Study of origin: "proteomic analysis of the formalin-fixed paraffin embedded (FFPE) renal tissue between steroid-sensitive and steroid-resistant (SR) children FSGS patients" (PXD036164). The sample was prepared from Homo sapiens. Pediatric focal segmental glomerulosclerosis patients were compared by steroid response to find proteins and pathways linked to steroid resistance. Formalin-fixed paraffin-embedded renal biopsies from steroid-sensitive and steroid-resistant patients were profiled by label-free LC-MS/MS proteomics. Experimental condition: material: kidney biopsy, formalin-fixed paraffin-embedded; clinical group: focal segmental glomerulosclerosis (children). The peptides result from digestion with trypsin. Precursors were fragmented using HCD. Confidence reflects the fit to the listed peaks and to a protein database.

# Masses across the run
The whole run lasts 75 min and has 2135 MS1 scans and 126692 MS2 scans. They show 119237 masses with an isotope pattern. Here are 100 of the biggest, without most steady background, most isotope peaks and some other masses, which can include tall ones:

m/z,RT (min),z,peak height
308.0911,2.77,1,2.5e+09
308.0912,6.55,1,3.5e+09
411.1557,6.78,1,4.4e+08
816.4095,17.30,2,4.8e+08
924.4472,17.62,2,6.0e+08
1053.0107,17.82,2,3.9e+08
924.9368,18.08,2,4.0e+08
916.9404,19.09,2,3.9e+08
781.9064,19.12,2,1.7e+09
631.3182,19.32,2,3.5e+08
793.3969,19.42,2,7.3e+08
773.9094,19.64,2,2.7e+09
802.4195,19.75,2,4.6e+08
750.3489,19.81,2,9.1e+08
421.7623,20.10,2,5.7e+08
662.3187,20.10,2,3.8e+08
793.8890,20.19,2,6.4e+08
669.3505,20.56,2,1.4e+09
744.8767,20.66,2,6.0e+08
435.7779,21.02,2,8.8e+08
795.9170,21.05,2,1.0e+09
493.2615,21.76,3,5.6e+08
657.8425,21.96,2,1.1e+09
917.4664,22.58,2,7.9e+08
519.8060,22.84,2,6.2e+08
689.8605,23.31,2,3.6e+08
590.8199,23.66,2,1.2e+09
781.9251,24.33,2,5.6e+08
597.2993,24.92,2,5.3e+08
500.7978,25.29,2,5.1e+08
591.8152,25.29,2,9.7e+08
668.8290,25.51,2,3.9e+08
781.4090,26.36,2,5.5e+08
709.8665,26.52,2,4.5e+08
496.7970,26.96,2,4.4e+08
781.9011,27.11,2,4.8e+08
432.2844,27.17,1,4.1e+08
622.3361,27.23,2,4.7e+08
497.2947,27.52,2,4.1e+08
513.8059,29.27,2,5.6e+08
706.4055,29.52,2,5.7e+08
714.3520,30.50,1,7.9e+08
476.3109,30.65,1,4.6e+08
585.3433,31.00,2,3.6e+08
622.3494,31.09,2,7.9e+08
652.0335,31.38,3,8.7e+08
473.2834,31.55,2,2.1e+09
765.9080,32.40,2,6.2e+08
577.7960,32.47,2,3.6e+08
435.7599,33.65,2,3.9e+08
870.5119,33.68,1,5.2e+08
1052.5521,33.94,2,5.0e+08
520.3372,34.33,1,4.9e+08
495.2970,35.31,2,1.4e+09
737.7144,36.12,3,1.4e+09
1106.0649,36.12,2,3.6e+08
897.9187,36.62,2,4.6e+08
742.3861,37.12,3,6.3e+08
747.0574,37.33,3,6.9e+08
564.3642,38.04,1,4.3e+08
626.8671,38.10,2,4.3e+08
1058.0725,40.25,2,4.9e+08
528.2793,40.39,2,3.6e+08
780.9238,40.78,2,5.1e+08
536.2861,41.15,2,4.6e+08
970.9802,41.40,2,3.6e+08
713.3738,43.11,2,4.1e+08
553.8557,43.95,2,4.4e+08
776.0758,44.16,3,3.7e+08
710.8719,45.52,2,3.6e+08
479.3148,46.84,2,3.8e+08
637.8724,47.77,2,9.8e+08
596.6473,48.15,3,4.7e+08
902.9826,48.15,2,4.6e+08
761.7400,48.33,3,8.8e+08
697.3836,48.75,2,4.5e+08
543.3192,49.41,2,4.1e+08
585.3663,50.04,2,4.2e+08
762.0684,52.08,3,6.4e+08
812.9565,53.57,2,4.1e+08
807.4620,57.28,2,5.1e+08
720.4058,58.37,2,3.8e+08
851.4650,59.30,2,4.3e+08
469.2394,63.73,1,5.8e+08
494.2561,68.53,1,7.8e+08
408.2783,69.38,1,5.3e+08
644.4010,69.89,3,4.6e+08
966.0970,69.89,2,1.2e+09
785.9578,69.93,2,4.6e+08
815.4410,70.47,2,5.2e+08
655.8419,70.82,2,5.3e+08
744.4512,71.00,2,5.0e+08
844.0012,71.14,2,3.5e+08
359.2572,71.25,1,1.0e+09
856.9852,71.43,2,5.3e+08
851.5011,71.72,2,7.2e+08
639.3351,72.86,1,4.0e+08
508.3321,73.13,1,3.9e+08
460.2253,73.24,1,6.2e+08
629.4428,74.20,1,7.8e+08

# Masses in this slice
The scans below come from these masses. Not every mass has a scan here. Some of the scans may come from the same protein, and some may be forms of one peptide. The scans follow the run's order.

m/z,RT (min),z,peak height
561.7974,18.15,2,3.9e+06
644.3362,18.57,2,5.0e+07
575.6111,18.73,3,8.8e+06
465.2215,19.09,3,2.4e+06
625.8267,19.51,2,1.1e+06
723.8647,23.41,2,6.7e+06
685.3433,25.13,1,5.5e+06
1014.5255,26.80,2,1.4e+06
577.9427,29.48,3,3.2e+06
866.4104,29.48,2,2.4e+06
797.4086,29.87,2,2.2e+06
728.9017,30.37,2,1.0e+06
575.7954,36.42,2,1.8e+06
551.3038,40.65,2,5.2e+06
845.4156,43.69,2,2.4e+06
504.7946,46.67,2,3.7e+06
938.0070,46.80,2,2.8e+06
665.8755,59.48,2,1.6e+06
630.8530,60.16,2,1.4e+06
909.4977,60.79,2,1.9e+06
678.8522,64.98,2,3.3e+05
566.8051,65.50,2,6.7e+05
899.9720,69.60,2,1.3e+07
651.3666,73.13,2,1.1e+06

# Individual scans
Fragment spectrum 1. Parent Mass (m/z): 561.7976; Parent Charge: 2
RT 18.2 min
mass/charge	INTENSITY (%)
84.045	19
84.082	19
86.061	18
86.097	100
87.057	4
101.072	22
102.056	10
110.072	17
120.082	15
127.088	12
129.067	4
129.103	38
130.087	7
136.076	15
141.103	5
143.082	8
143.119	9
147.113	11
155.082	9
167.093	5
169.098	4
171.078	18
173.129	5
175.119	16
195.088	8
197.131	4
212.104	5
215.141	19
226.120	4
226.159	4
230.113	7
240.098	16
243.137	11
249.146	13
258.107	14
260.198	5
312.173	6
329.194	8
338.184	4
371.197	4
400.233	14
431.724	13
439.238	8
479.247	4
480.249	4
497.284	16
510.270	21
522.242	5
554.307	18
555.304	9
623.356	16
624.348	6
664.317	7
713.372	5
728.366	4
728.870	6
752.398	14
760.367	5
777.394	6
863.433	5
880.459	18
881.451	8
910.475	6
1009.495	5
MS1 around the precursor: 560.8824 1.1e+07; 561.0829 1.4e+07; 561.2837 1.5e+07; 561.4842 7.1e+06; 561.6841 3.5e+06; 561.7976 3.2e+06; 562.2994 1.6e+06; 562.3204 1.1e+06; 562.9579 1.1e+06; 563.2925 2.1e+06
What it could be:
  LEQEIATYR, probability 0.99
Source protein: Keratin, type I cytoskeletal 19 (KRT19, P08727) (or a close relative)
Peak labels:
mz,ion
84.045,imm. E-18
86.097,imm. L/I
101.072,imm. Q
102.056,imm. E
136.076,imm. Y
175.119,y1
215.141,a2
243.137,b2
338.184,y2
371.197,b3
431.724,y7-18^2
439.238,y3
510.270,y4
623.356,y5
752.398,y6
863.433,y7-17
880.459,y7
1009.495,y8

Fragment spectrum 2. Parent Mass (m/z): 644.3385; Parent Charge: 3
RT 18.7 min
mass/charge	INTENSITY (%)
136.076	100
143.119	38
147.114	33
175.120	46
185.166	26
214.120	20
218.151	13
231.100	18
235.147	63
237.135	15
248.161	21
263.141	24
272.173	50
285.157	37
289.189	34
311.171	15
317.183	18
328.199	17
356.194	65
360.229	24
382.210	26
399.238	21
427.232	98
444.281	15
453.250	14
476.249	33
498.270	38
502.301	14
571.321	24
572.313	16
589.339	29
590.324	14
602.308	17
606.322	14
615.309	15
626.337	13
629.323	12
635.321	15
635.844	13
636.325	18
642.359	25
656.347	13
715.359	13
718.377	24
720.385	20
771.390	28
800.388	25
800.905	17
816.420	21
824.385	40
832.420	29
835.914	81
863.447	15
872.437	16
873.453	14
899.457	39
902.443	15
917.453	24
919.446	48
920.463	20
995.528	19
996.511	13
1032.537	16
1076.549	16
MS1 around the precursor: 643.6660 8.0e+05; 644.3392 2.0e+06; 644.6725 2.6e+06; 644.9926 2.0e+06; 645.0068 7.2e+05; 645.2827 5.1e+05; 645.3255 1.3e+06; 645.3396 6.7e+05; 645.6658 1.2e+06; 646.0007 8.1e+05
What it could be: none found

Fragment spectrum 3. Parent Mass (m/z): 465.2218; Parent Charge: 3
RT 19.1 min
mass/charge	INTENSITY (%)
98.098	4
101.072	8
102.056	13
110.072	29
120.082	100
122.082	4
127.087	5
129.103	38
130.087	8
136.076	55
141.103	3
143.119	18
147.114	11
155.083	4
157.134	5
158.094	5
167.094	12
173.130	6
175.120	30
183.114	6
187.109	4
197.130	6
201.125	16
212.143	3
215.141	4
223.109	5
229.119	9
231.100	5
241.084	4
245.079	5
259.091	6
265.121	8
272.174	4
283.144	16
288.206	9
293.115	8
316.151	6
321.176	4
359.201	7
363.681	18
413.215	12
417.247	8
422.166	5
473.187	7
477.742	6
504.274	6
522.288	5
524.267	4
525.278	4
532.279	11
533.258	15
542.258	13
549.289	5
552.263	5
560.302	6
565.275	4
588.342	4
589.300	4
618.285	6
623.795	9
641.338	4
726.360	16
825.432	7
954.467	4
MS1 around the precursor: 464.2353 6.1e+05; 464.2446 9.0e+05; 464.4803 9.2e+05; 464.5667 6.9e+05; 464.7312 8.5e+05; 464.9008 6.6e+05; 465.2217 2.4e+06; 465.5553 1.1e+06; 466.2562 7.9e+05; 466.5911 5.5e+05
What it could be:
  FYEEVH[Carbamidomethyl]DLER, probability 0.65
  FYEEVHD[Carbamidomethyl]LER, probability 0.05
Too few site-determining ions to place the modification firmly.
Source protein: Nucleosome assembly protein 1-like 4 (NAP1L4, Q99733) (or a close relative), if the peptide is right
Peak labels (best match):
mz,ion
102.056,imm. E
110.072,imm. H
120.082,imm. F
136.076,imm. Y
158.094,y1-17
175.120,y1
201.125,internal-EV-28
229.119,internal-EV
265.121,internal-YE-28
283.144,a2
293.115,internal-YE
363.681,y5^2
413.215,y6^2
417.247,y3
477.742,y7^2
532.279,y4
533.258,y8-18^2
542.258,y8^2
623.795,y9^2
726.360,y5
825.432,y6
954.467,y7

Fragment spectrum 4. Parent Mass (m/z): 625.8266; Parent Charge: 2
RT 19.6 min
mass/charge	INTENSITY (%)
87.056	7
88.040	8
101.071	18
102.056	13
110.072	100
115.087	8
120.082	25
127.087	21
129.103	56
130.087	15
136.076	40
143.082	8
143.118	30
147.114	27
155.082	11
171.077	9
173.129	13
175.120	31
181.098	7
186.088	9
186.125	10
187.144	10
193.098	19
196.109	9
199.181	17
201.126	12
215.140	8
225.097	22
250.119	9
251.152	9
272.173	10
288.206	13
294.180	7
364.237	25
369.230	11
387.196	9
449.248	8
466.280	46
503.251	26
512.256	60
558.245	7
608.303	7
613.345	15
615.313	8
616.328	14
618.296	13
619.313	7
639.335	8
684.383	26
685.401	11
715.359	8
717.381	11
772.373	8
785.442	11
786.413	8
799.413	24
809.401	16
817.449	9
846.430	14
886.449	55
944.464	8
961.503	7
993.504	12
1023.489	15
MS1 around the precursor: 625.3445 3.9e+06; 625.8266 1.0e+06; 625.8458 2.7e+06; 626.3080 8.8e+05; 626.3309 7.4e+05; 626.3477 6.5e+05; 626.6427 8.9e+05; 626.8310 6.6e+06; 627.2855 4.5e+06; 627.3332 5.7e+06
What it could be:
  [Formyl]-TKFETEQALR, probability 0.20
  TK[Formyl]FETEQALR, probability 0.15
Too few site-determining ions to place the modification firmly.
Source protein: Keratin, type I cytoskeletal 19 (KRT19, P08727) (or a close relative), if the peptide is right
Peak labels (best match):
mz,ion
101.071,imm. Q
102.056,a1
120.082,imm. F
175.120,y1
288.206,y2
387.196,b3-18
717.381,y6
846.430,y7
993.504,y8

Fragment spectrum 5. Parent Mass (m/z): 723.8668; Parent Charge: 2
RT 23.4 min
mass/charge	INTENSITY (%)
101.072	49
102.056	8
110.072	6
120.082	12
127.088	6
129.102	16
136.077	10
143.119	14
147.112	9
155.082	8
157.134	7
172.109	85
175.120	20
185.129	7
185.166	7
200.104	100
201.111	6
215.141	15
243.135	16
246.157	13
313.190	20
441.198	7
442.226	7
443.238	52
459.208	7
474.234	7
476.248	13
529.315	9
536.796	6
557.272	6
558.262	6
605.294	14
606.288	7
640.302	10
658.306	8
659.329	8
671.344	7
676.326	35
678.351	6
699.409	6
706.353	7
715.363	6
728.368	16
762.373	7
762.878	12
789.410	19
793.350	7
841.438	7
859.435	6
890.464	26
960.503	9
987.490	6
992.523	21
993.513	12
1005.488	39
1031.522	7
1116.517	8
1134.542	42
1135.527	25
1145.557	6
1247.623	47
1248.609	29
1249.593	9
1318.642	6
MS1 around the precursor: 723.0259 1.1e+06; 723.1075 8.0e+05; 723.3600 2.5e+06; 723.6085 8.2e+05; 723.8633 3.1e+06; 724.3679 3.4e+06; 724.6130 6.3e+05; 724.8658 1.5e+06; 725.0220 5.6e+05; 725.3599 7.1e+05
What it could be:
  [Carbamidomethyl]-AALEDTLAETEAR, probability 0.85
Source protein: Keratin, type I cytoskeletal 19 (KRT19, P08727) (or a close relative)
Peak labels:
mz,ion
101.072,a1
102.056,imm. E
157.134,internal-AL-28
172.109,a2
175.120,y1
185.129,internal-AL
200.104,b2
215.141,internal-TL
243.135,internal-LE
246.157,y2
313.190,b3
442.226,b4
459.208,internal-LEDT
476.248,y4
605.294,y5
640.302,b6-18
658.306,b6
676.326,y6
789.410,y7
890.464,y8
987.490,y9-18
1005.488,y9
1116.517,y10-18
1134.542,y10
1247.623,y11
1318.642,y12

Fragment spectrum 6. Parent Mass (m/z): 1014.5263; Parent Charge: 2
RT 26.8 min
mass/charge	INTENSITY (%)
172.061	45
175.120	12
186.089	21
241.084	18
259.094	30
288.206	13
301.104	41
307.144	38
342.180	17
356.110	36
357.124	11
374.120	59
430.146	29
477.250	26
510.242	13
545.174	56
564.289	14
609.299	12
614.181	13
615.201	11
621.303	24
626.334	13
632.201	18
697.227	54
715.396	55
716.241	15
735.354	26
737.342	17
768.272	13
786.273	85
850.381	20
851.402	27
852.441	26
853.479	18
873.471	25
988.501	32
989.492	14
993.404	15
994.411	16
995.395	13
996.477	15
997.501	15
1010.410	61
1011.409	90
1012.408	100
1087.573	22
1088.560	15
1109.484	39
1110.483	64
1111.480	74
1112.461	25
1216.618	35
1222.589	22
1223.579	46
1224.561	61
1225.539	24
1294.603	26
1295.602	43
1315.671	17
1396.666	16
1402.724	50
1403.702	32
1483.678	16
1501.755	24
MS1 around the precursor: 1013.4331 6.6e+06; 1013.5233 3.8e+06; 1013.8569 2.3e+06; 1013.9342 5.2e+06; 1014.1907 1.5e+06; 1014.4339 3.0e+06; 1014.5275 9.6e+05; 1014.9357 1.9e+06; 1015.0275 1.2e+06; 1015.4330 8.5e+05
What it could be: unidentified

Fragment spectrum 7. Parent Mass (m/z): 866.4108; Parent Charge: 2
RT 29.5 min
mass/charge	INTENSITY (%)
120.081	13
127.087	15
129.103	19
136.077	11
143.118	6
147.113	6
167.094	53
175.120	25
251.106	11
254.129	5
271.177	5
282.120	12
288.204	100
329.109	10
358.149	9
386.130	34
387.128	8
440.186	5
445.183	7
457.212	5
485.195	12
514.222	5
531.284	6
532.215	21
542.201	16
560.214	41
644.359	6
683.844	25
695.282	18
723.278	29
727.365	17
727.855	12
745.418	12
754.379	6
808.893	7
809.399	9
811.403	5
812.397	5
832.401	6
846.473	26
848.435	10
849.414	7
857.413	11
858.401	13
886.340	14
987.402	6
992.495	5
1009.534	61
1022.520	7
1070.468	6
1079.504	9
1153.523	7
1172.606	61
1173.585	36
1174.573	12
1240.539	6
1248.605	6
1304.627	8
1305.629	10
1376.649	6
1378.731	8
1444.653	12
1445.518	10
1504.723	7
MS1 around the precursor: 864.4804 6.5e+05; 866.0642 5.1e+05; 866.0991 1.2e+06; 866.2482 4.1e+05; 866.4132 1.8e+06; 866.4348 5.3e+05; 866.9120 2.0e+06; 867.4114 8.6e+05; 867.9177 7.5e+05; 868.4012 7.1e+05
What it could be:
  DYSH[Carbamidomethyl]YYTTIQDLR, probability 0.90
Source protein: Keratin, type I cytoskeletal 19 (KRT19, P08727) (or a close relative)
Peak labels:
mz,ion
136.077,imm. Y
175.120,y1
251.106,a2
271.177,y2-17
282.120,internal-SH[Carbamidomethyl]
288.204,y2
445.183,internal-YSH[Carbamidomethyl]
485.195,b7-18^2
532.215,a4
542.201,b4-18
560.214,b4
683.844,y10^2
695.282,a5
723.278,b5
727.365,y11^2
745.418,y6
808.893,y12^2
809.399,y12^2 M+1
846.473,y7
886.340,b6
1009.534,y8
1172.606,y9

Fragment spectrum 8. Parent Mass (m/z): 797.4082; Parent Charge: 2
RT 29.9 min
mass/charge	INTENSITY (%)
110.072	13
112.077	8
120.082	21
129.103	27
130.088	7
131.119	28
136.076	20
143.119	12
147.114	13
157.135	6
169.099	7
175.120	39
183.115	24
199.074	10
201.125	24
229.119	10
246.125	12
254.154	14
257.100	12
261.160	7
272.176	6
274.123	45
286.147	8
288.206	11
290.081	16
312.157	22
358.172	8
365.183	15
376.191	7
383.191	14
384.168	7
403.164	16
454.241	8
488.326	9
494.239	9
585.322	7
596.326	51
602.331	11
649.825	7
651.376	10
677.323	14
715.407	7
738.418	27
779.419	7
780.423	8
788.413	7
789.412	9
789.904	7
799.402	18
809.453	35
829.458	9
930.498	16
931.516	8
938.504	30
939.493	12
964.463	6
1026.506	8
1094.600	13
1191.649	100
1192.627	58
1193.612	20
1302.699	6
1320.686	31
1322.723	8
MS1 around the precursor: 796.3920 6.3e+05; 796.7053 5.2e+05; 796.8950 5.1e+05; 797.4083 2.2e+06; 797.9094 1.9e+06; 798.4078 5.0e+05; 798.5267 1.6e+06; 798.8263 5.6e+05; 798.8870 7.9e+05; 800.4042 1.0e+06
What it could be:
  LC[Carbamidomethyl]EPK[Formyl]EASYSLIR, probability 0.90
Source protein: Heterochromatin protein 1-binding protein 3 (HP1BP3, Q5SSJ5)
Peak labels:
mz,ion
136.076,imm. Y
175.120,y1
183.115,internal-SL-18
201.125,internal-SL
246.125,a2
274.123,b2
288.206,y2
290.081,internal-C[Carbamidomethyl]E
384.168,b6-18^2
403.164,b3
488.326,y4
596.326,y10^2
651.376,y5
738.418,y6
788.413,precursor-18^2
809.453,y7
938.504,y8
1094.600,y9
1191.649,y10
1302.699,y11-18
1320.686,y11

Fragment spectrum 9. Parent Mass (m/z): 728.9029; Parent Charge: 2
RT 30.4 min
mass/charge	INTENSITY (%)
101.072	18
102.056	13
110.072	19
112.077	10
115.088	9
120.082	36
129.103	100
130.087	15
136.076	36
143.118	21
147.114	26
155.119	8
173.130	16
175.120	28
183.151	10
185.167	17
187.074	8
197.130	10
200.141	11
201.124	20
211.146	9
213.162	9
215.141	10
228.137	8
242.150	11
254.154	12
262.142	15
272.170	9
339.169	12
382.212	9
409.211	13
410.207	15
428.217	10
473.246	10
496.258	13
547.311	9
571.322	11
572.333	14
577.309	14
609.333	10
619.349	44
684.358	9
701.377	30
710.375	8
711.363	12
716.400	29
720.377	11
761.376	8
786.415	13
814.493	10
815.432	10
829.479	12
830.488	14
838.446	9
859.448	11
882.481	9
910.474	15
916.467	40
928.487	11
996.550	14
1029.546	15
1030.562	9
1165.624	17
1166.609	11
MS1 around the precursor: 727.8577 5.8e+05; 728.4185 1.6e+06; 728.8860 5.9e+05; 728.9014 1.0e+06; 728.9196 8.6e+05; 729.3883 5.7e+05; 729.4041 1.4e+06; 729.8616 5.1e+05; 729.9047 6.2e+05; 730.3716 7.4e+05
What it could be:
  KYAALYQPLFDK, probability 0.99
Source protein: Nucleosome assembly protein 1-like 4 (NAP1L4, Q99733)
Peak labels:
mz,ion
101.072,imm. Q
120.082,imm. F
129.103,y1-18
130.087,y1-17
136.076,imm. Y
147.114,y1
262.142,y2
409.211,y3
473.246,internal-PLFD
619.349,y5
838.446,b7
910.474,y7
1165.624,y10

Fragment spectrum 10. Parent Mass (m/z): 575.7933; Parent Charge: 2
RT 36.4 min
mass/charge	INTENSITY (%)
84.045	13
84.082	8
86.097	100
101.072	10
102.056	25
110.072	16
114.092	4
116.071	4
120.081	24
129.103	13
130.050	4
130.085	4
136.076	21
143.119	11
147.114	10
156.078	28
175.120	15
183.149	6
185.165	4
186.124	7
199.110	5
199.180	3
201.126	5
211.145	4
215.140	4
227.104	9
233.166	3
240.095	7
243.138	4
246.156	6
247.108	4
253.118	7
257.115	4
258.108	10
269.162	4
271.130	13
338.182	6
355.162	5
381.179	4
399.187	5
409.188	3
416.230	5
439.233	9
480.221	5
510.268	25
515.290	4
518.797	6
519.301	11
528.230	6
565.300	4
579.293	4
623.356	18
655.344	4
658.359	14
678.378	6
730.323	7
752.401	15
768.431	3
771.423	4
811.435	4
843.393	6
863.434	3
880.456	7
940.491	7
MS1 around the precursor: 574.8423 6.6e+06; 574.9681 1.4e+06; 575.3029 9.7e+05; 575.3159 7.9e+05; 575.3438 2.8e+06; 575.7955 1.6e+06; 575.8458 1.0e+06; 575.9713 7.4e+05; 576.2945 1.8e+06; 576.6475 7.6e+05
Relative to scan 1, this peptide measures about 27.99 Da heavier. Shared peaks include that scan's y1, y2, y3, y4, y5, y6 and y7. Shifted by that mass: scan 1's b2 to 271.130, b3 to 399.187.
What it could be:
  [Formyl]-LEQEIATYR, probability 0.85
Source protein: Keratin, type I cytoskeletal 19 (KRT19, P08727) (or a close relative)
Peak labels:
mz,ion
84.045,imm. E-18
86.097,imm. L/I
101.072,imm. Q
102.056,imm. E
114.092,a1
136.076,imm. Y
175.120,y1
243.138,a2
253.118,b2-18
258.108,internal-EQ
271.130,b2
338.182,y2
381.179,b3-18
399.187,b3
439.233,y3
510.268,y4
528.230,b4
623.356,y5
752.401,y6
863.434,y7-17
880.456,y7

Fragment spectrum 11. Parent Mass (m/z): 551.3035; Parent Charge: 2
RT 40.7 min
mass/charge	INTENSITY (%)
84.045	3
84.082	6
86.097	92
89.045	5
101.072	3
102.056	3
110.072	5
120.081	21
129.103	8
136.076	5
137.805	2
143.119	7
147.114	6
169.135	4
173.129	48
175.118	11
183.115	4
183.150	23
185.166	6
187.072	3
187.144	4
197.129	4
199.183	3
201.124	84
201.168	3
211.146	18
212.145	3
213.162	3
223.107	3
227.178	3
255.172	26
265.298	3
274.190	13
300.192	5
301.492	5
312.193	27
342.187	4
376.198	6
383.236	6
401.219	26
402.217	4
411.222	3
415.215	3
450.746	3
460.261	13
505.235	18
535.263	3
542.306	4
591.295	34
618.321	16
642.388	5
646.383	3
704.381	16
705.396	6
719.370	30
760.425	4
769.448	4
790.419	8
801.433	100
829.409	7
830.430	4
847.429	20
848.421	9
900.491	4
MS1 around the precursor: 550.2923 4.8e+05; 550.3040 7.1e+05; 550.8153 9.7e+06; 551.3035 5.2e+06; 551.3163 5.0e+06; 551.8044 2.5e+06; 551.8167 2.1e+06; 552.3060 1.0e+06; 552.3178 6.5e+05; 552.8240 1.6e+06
What it could be:
  [Formyl]-ILGATIENSR, probability 0.85
Source protein: Keratin, type I cytoskeletal 19 (KRT19, P08727) (or a close relative)
Peak labels:
mz,ion
84.045,imm. E-18
86.097,imm. L/I
102.056,imm. E
175.118,y1
227.178,a2
255.172,b2
312.193,b3
376.198,y3
383.236,b4
415.215,y8-18^2
505.235,y4
618.321,y5
719.370,y6
790.419,y7
829.409,y8-18
847.429,y8

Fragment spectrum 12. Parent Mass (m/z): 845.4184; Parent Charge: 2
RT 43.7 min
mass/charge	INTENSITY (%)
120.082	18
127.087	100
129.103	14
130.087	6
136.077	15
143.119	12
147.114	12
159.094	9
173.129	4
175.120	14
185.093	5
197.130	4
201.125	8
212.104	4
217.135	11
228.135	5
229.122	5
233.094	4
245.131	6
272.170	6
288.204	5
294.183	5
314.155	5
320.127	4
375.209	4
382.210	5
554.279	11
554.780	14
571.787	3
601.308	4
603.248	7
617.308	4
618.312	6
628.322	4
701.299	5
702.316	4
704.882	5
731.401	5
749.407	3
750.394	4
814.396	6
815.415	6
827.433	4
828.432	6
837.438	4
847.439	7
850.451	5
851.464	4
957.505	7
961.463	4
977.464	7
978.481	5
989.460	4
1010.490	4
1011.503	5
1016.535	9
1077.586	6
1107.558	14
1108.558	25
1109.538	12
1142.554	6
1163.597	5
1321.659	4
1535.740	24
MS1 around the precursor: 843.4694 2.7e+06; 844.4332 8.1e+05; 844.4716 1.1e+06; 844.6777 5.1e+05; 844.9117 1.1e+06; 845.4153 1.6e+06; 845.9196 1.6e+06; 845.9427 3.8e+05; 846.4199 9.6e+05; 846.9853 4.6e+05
What it could be: no reliable match

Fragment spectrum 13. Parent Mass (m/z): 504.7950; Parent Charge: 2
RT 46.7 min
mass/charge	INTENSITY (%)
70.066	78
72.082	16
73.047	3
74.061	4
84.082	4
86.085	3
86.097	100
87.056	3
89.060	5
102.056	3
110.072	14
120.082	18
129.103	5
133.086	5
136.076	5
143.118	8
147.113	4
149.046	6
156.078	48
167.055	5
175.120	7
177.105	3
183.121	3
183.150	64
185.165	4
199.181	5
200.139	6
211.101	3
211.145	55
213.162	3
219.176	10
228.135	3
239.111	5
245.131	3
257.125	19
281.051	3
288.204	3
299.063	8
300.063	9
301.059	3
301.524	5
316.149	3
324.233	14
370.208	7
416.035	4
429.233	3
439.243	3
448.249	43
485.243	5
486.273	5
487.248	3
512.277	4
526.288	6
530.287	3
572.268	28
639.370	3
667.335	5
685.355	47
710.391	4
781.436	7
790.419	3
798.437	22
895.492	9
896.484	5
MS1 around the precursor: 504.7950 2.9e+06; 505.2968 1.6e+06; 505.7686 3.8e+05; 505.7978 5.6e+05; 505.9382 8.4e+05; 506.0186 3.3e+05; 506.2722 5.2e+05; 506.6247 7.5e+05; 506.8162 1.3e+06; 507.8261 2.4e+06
What it could be:
  IPLLSDLTH, probability 0.99
Source protein: Peroxiredoxin-4 (PRDX4, Q13162)
Peak labels:
mz,ion
70.066,imm. P
74.061,imm. T
86.097,imm. L/I
110.072,imm. H
156.078,y1
183.150,a2
211.145,b2
239.111,y2-18
257.125,y2
316.149,internal-LSD
324.233,b3
370.208,y3
429.233,internal-LLSD
439.243,y8-18^2
448.249,y8^2
485.243,y4
526.288,internal-PLLSD
572.268,y5
639.370,b6
667.335,y6-18
685.355,y6
798.437,y7
895.492,y8

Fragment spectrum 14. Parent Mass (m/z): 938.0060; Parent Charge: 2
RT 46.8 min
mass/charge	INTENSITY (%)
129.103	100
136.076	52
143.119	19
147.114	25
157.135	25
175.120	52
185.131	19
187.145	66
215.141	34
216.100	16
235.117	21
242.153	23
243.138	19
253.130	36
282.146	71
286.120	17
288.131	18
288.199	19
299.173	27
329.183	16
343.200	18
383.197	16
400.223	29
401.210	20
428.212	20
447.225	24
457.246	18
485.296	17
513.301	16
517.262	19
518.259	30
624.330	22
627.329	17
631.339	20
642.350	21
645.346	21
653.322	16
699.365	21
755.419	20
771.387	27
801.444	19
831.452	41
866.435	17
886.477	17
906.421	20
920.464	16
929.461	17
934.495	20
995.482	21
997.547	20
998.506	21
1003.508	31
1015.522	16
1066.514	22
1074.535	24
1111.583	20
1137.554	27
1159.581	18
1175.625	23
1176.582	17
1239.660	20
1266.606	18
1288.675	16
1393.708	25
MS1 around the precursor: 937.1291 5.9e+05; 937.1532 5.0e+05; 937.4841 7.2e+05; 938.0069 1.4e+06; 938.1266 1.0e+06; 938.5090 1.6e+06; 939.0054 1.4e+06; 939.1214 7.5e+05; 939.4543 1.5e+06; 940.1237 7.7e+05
What it could be:
  TLQGLEIE[Carbamidomethyl]LQSQLSMK, probability 0.45
  TLQGLEIELQSQLSM[Carbamidomethyl]K, probability 0.15
  TLQGLE[Carbamidomethyl]IELQSQLSMK, probability 0.05
Too few site-determining ions to place the modification firmly.
Source protein: Keratin, type I cytoskeletal 19 (KRT19, P08727) (or a close relative), if the peptide is right
Peak labels (best match):
mz,ion
129.103,y1-18
147.114,y1
187.145,a2
215.141,b2
343.200,b3
383.197,b4-17
400.223,b4
513.301,b5
624.330,b6-18
642.350,b6
934.495,y8

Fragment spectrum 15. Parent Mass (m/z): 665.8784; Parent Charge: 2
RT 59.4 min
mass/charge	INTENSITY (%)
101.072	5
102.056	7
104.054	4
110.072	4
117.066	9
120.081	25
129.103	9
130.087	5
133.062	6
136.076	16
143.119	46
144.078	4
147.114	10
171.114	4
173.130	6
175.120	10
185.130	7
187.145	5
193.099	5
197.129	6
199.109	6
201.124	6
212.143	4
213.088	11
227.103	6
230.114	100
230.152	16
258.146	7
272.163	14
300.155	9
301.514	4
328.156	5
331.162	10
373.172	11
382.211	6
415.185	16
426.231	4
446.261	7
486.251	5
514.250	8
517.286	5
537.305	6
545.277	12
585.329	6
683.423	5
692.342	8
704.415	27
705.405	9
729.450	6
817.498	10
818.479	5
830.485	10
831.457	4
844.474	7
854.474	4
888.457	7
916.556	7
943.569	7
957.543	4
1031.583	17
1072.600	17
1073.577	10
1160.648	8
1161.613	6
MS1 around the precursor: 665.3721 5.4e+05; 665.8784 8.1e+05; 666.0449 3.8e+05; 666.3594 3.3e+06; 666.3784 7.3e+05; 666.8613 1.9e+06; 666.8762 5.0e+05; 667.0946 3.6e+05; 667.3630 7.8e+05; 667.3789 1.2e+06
What it could be:
  [Carbamidomethyl]-LEDVLPLAFTR, probability 0.85
Source protein: Heterochromatin protein 1-binding protein 3 (HP1BP3, Q5SSJ5)
Peak labels:
mz,ion
102.056,imm. E
120.081,imm. F
143.119,a1
171.114,b1
175.120,y1
272.163,a2
300.155,b2
415.185,b3
514.250,b4
704.415,y6
817.498,y7
916.556,y8
1031.583,y9
1160.648,y10

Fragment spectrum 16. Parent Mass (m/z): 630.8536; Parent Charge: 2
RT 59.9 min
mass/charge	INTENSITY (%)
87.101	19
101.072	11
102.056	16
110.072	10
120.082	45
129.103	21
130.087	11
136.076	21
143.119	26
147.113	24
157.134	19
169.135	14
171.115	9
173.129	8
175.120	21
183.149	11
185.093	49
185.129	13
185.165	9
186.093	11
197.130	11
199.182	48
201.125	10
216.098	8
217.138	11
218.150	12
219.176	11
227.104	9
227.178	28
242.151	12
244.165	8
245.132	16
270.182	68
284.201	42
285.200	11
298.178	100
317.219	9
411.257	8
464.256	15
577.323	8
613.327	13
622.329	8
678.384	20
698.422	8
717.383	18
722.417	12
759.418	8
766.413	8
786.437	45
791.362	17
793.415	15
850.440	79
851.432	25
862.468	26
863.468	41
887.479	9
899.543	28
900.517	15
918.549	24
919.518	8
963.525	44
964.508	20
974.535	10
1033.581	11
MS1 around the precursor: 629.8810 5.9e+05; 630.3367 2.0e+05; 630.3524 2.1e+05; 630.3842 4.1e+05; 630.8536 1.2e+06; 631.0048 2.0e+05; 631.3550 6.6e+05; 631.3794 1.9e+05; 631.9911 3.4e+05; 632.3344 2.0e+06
What it could be:
  [Acetyl]-AAILGDTIM[Oxidation]VAK, probability 0.99
Source protein: Atypical kinase COQ8A, mitochondrial (COQ8A, Q8NI60)
Peak labels:
mz,ion
129.103,y1-18
130.087,y1-17
147.113,y1
185.093,b2
201.125,y2-17
218.150,y2
270.182,a3
298.178,b3
317.219,y3
411.257,b4
464.256,y4
622.329,precursor-17^2
678.384,y6
786.437,y8-64
793.415,y7
850.440,y8
963.525,y9

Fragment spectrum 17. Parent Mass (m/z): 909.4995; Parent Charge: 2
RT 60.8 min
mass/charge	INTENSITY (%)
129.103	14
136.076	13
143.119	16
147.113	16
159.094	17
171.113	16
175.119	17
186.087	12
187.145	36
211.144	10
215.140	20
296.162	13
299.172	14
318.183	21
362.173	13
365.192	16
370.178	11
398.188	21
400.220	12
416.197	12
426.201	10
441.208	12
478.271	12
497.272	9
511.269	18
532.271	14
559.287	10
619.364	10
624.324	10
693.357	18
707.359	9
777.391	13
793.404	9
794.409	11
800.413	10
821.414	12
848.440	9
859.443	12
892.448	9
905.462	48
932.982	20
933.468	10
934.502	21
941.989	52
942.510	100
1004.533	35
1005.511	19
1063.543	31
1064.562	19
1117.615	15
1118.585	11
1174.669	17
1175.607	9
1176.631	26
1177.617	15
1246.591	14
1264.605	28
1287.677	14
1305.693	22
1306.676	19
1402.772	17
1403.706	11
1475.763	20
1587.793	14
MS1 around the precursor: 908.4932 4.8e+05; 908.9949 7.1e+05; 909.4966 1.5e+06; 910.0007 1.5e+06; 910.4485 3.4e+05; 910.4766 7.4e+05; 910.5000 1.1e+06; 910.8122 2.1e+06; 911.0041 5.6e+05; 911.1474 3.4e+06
What it could be:
  TLQGLEIELQSQLSMK, probability 0.90
  TIQGLEIELQSQLSMK, probability 0.10
Mass alone cannot separate the I and L versions.
Source protein: Keratin, type I cytoskeletal 19 (KRT19, P08727) (or a close relative)
Peak labels (best match):
mz,ion
129.103,y1-18
147.113,y1
187.145,a2
215.140,b2
299.172,internal-LQG
365.192,y3
400.220,b4
478.271,y4
532.271,y9^2
624.324,b6-18
693.357,y6
793.404,y14-18^2
821.414,y7
934.502,y8
1063.543,y9
1176.631,y10
1287.677,y11-18
1305.693,y11
1475.763,y13

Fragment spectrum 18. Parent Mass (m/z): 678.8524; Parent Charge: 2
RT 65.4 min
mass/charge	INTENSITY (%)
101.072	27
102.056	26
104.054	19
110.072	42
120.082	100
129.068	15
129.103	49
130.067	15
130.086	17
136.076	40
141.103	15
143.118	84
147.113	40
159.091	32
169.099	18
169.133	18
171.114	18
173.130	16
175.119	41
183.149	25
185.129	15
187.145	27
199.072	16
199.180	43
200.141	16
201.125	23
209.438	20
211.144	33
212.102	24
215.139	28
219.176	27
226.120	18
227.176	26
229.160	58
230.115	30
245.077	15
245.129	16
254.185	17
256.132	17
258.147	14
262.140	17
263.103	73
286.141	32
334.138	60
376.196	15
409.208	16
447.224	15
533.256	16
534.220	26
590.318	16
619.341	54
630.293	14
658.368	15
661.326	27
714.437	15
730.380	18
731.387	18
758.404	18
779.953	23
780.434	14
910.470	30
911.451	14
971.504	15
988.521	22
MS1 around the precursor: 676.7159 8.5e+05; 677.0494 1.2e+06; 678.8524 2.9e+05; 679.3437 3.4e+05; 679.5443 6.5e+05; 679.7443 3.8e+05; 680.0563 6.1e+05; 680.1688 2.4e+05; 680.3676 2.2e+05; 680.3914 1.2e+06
Relative to scan 9, the neutral mass is about 100.10 Da lighter. The peaks in common include scan 9's y1, y2, y3, y5 and y7.
What it could be:
  [Formyl]-YAALYQPLFDK, probability 0.90
Source protein: Nucleosome assembly protein 1-like 4 (NAP1L4, Q99733)
Peak labels:
mz,ion
101.072,imm. Q
120.082,imm. F
129.103,y1-18
130.086,y1-17
136.076,imm. Y
147.113,y1
262.140,y2
263.103,b2
334.138,b3
409.208,y3
447.224,b4
619.341,y5
730.380,y6-17
910.470,y7

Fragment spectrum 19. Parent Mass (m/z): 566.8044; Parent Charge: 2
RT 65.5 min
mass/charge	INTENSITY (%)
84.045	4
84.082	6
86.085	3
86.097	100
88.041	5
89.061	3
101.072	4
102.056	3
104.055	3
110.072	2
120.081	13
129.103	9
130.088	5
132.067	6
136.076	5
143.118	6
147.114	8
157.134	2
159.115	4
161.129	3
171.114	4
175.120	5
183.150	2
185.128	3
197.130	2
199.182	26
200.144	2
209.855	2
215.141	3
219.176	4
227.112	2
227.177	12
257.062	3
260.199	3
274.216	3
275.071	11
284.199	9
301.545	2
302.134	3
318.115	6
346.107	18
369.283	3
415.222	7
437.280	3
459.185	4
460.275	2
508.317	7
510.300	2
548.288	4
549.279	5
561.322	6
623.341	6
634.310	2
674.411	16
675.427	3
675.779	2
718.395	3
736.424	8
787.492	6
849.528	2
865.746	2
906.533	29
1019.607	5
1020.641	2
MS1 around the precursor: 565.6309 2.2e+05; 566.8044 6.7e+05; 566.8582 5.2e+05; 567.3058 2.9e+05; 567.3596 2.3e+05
What it could be:
  [Formyl]-MDAILTEAIK, probability 0.85
Source protein: Heterochromatin protein 1-binding protein 3 (HP1BP3, Q5SSJ5)
Peak labels:
mz,ion
84.045,imm. E-18
84.082,imm. K-17
86.097,imm. L/I
88.041,imm. D
102.056,imm. E
104.055,imm. M
129.103,y1-18
130.088,y1-17
147.114,y1
157.134,internal-AI-28
185.128,internal-AI
197.130,internal-LT-18
199.182,internal-IL-28
215.141,internal-LT
227.177,internal-IL
257.062,b2-18
260.199,y2
275.071,b2
302.134,internal-TEA
318.115,a3
346.107,b3
415.222,internal-LTEA
459.185,b4
460.275,y4
561.322,y5
674.411,y6
787.492,y7

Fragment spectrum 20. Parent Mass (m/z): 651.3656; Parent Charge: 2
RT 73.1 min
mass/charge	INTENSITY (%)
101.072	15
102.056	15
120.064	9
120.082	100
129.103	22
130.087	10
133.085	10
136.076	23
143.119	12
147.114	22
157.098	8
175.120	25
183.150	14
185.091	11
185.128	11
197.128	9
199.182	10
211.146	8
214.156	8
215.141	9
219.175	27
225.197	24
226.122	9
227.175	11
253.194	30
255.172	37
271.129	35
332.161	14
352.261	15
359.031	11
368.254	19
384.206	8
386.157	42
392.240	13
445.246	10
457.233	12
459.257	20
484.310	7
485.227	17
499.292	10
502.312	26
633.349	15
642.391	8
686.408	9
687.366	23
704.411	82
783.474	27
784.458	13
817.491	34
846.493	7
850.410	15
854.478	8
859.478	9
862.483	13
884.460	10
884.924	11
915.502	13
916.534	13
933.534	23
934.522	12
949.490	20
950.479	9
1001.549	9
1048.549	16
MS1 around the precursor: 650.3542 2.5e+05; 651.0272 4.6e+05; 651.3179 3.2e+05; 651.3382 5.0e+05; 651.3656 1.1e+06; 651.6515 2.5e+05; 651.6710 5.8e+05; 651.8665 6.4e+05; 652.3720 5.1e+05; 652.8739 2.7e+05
Relative to scan 15, this peptide measures about 29.03 Da lighter. Recurring here: scan 15's y1, y6 and y7. Shifted by that mass: that scan's b2 to 271.129, b3 to 386.157, b4 to 485.227.
What it could be:
  [Formyl]-LEDVLPLAFTR, probability 0.85
Source protein: Heterochromatin protein 1-binding protein 3 (HP1BP3, Q5SSJ5)
Peak labels:
mz,ion
102.056,imm. E
120.082,imm. F
175.120,y1
271.129,b2
386.157,b3
457.233,a4
485.227,b4
686.408,y6-18
704.411,y6
817.491,y7

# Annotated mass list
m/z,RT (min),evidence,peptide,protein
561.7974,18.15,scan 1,LEQEIATYR,KRT19 (or a close relative)
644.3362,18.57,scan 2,unlabelled,-
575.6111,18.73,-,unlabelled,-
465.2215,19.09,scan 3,FYEEVH[Carbamidomethyl]DLER (uncertain),"NAP1L4 (or a close relative), if the peptide is right"
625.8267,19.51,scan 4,[Formyl]-TKFETEQALR (only a guess),"KRT19 (or a close relative), if the peptide is right"
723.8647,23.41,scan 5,[Carbamidomethyl]-AALEDTLAETEAR,KRT19 (or a close relative)
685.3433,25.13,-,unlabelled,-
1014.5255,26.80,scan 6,unlabelled,-
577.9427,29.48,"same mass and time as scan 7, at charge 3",DYSH[Carbamidomethyl]YYTTIQDLR,KRT19 (or a close relative)
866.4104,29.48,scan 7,DYSH[Carbamidomethyl]YYTTIQDLR,KRT19 (or a close relative)
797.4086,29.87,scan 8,LC[Carbamidomethyl]EPK[Formyl]EASYSLIR,HP1BP3
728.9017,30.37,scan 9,KYAALYQPLFDK,NAP1L4
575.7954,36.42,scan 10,[Formyl]-LEQEIATYR,KRT19 (or a close relative)
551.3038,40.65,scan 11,[Formyl]-ILGATIENSR,KRT19 (or a close relative)
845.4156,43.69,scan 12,unlabelled,-
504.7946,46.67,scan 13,IPLLSDLTH,PRDX4
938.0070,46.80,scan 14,TLQGLEIE[Carbamidomethyl]LQSQLSMK (only a guess),"KRT19 (or a close relative), if the peptide is right"
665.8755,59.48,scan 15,[Carbamidomethyl]-LEDVLPLAFTR,HP1BP3
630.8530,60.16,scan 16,[Acetyl]-AAILGDTIM[Oxidation]VAK,COQ8A
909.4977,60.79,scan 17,TLQGLEIELQSQLSMK,KRT19 (or a close relative)
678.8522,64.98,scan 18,[Formyl]-YAALYQPLFDK,NAP1L4
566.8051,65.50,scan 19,[Formyl]-MDAILTEAIK,HP1BP3
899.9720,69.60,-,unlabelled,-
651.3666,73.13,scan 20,[Formyl]-LEDVLPLAFTR,HP1BP3

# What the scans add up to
- Scans 1, 5, 7, 10, 11 and 17: 5 peptides of Keratin, type I cytoskeletal 19 (KRT19, P08727). These scans cover residues 126-138, 141-150, 302-330 and 373-381 of its 400 residues. 2 of the peptides could also come from a close relative. Scans 4 and 14 may belong here too.
- Scans 8, 15, 19 and 20: 3 peptides of Heterochromatin protein 1-binding protein 3 (HP1BP3, Q5SSJ5). These scans cover residues 161-170 and 259-282 of its 553 residues.
- Scans 9 and 18: 2 peptides of Nucleosome assembly protein 1-like 4 (NAP1L4, Q99733). These scans cover residues 94-105 of its 375 residues. Scan 3 may belong here too.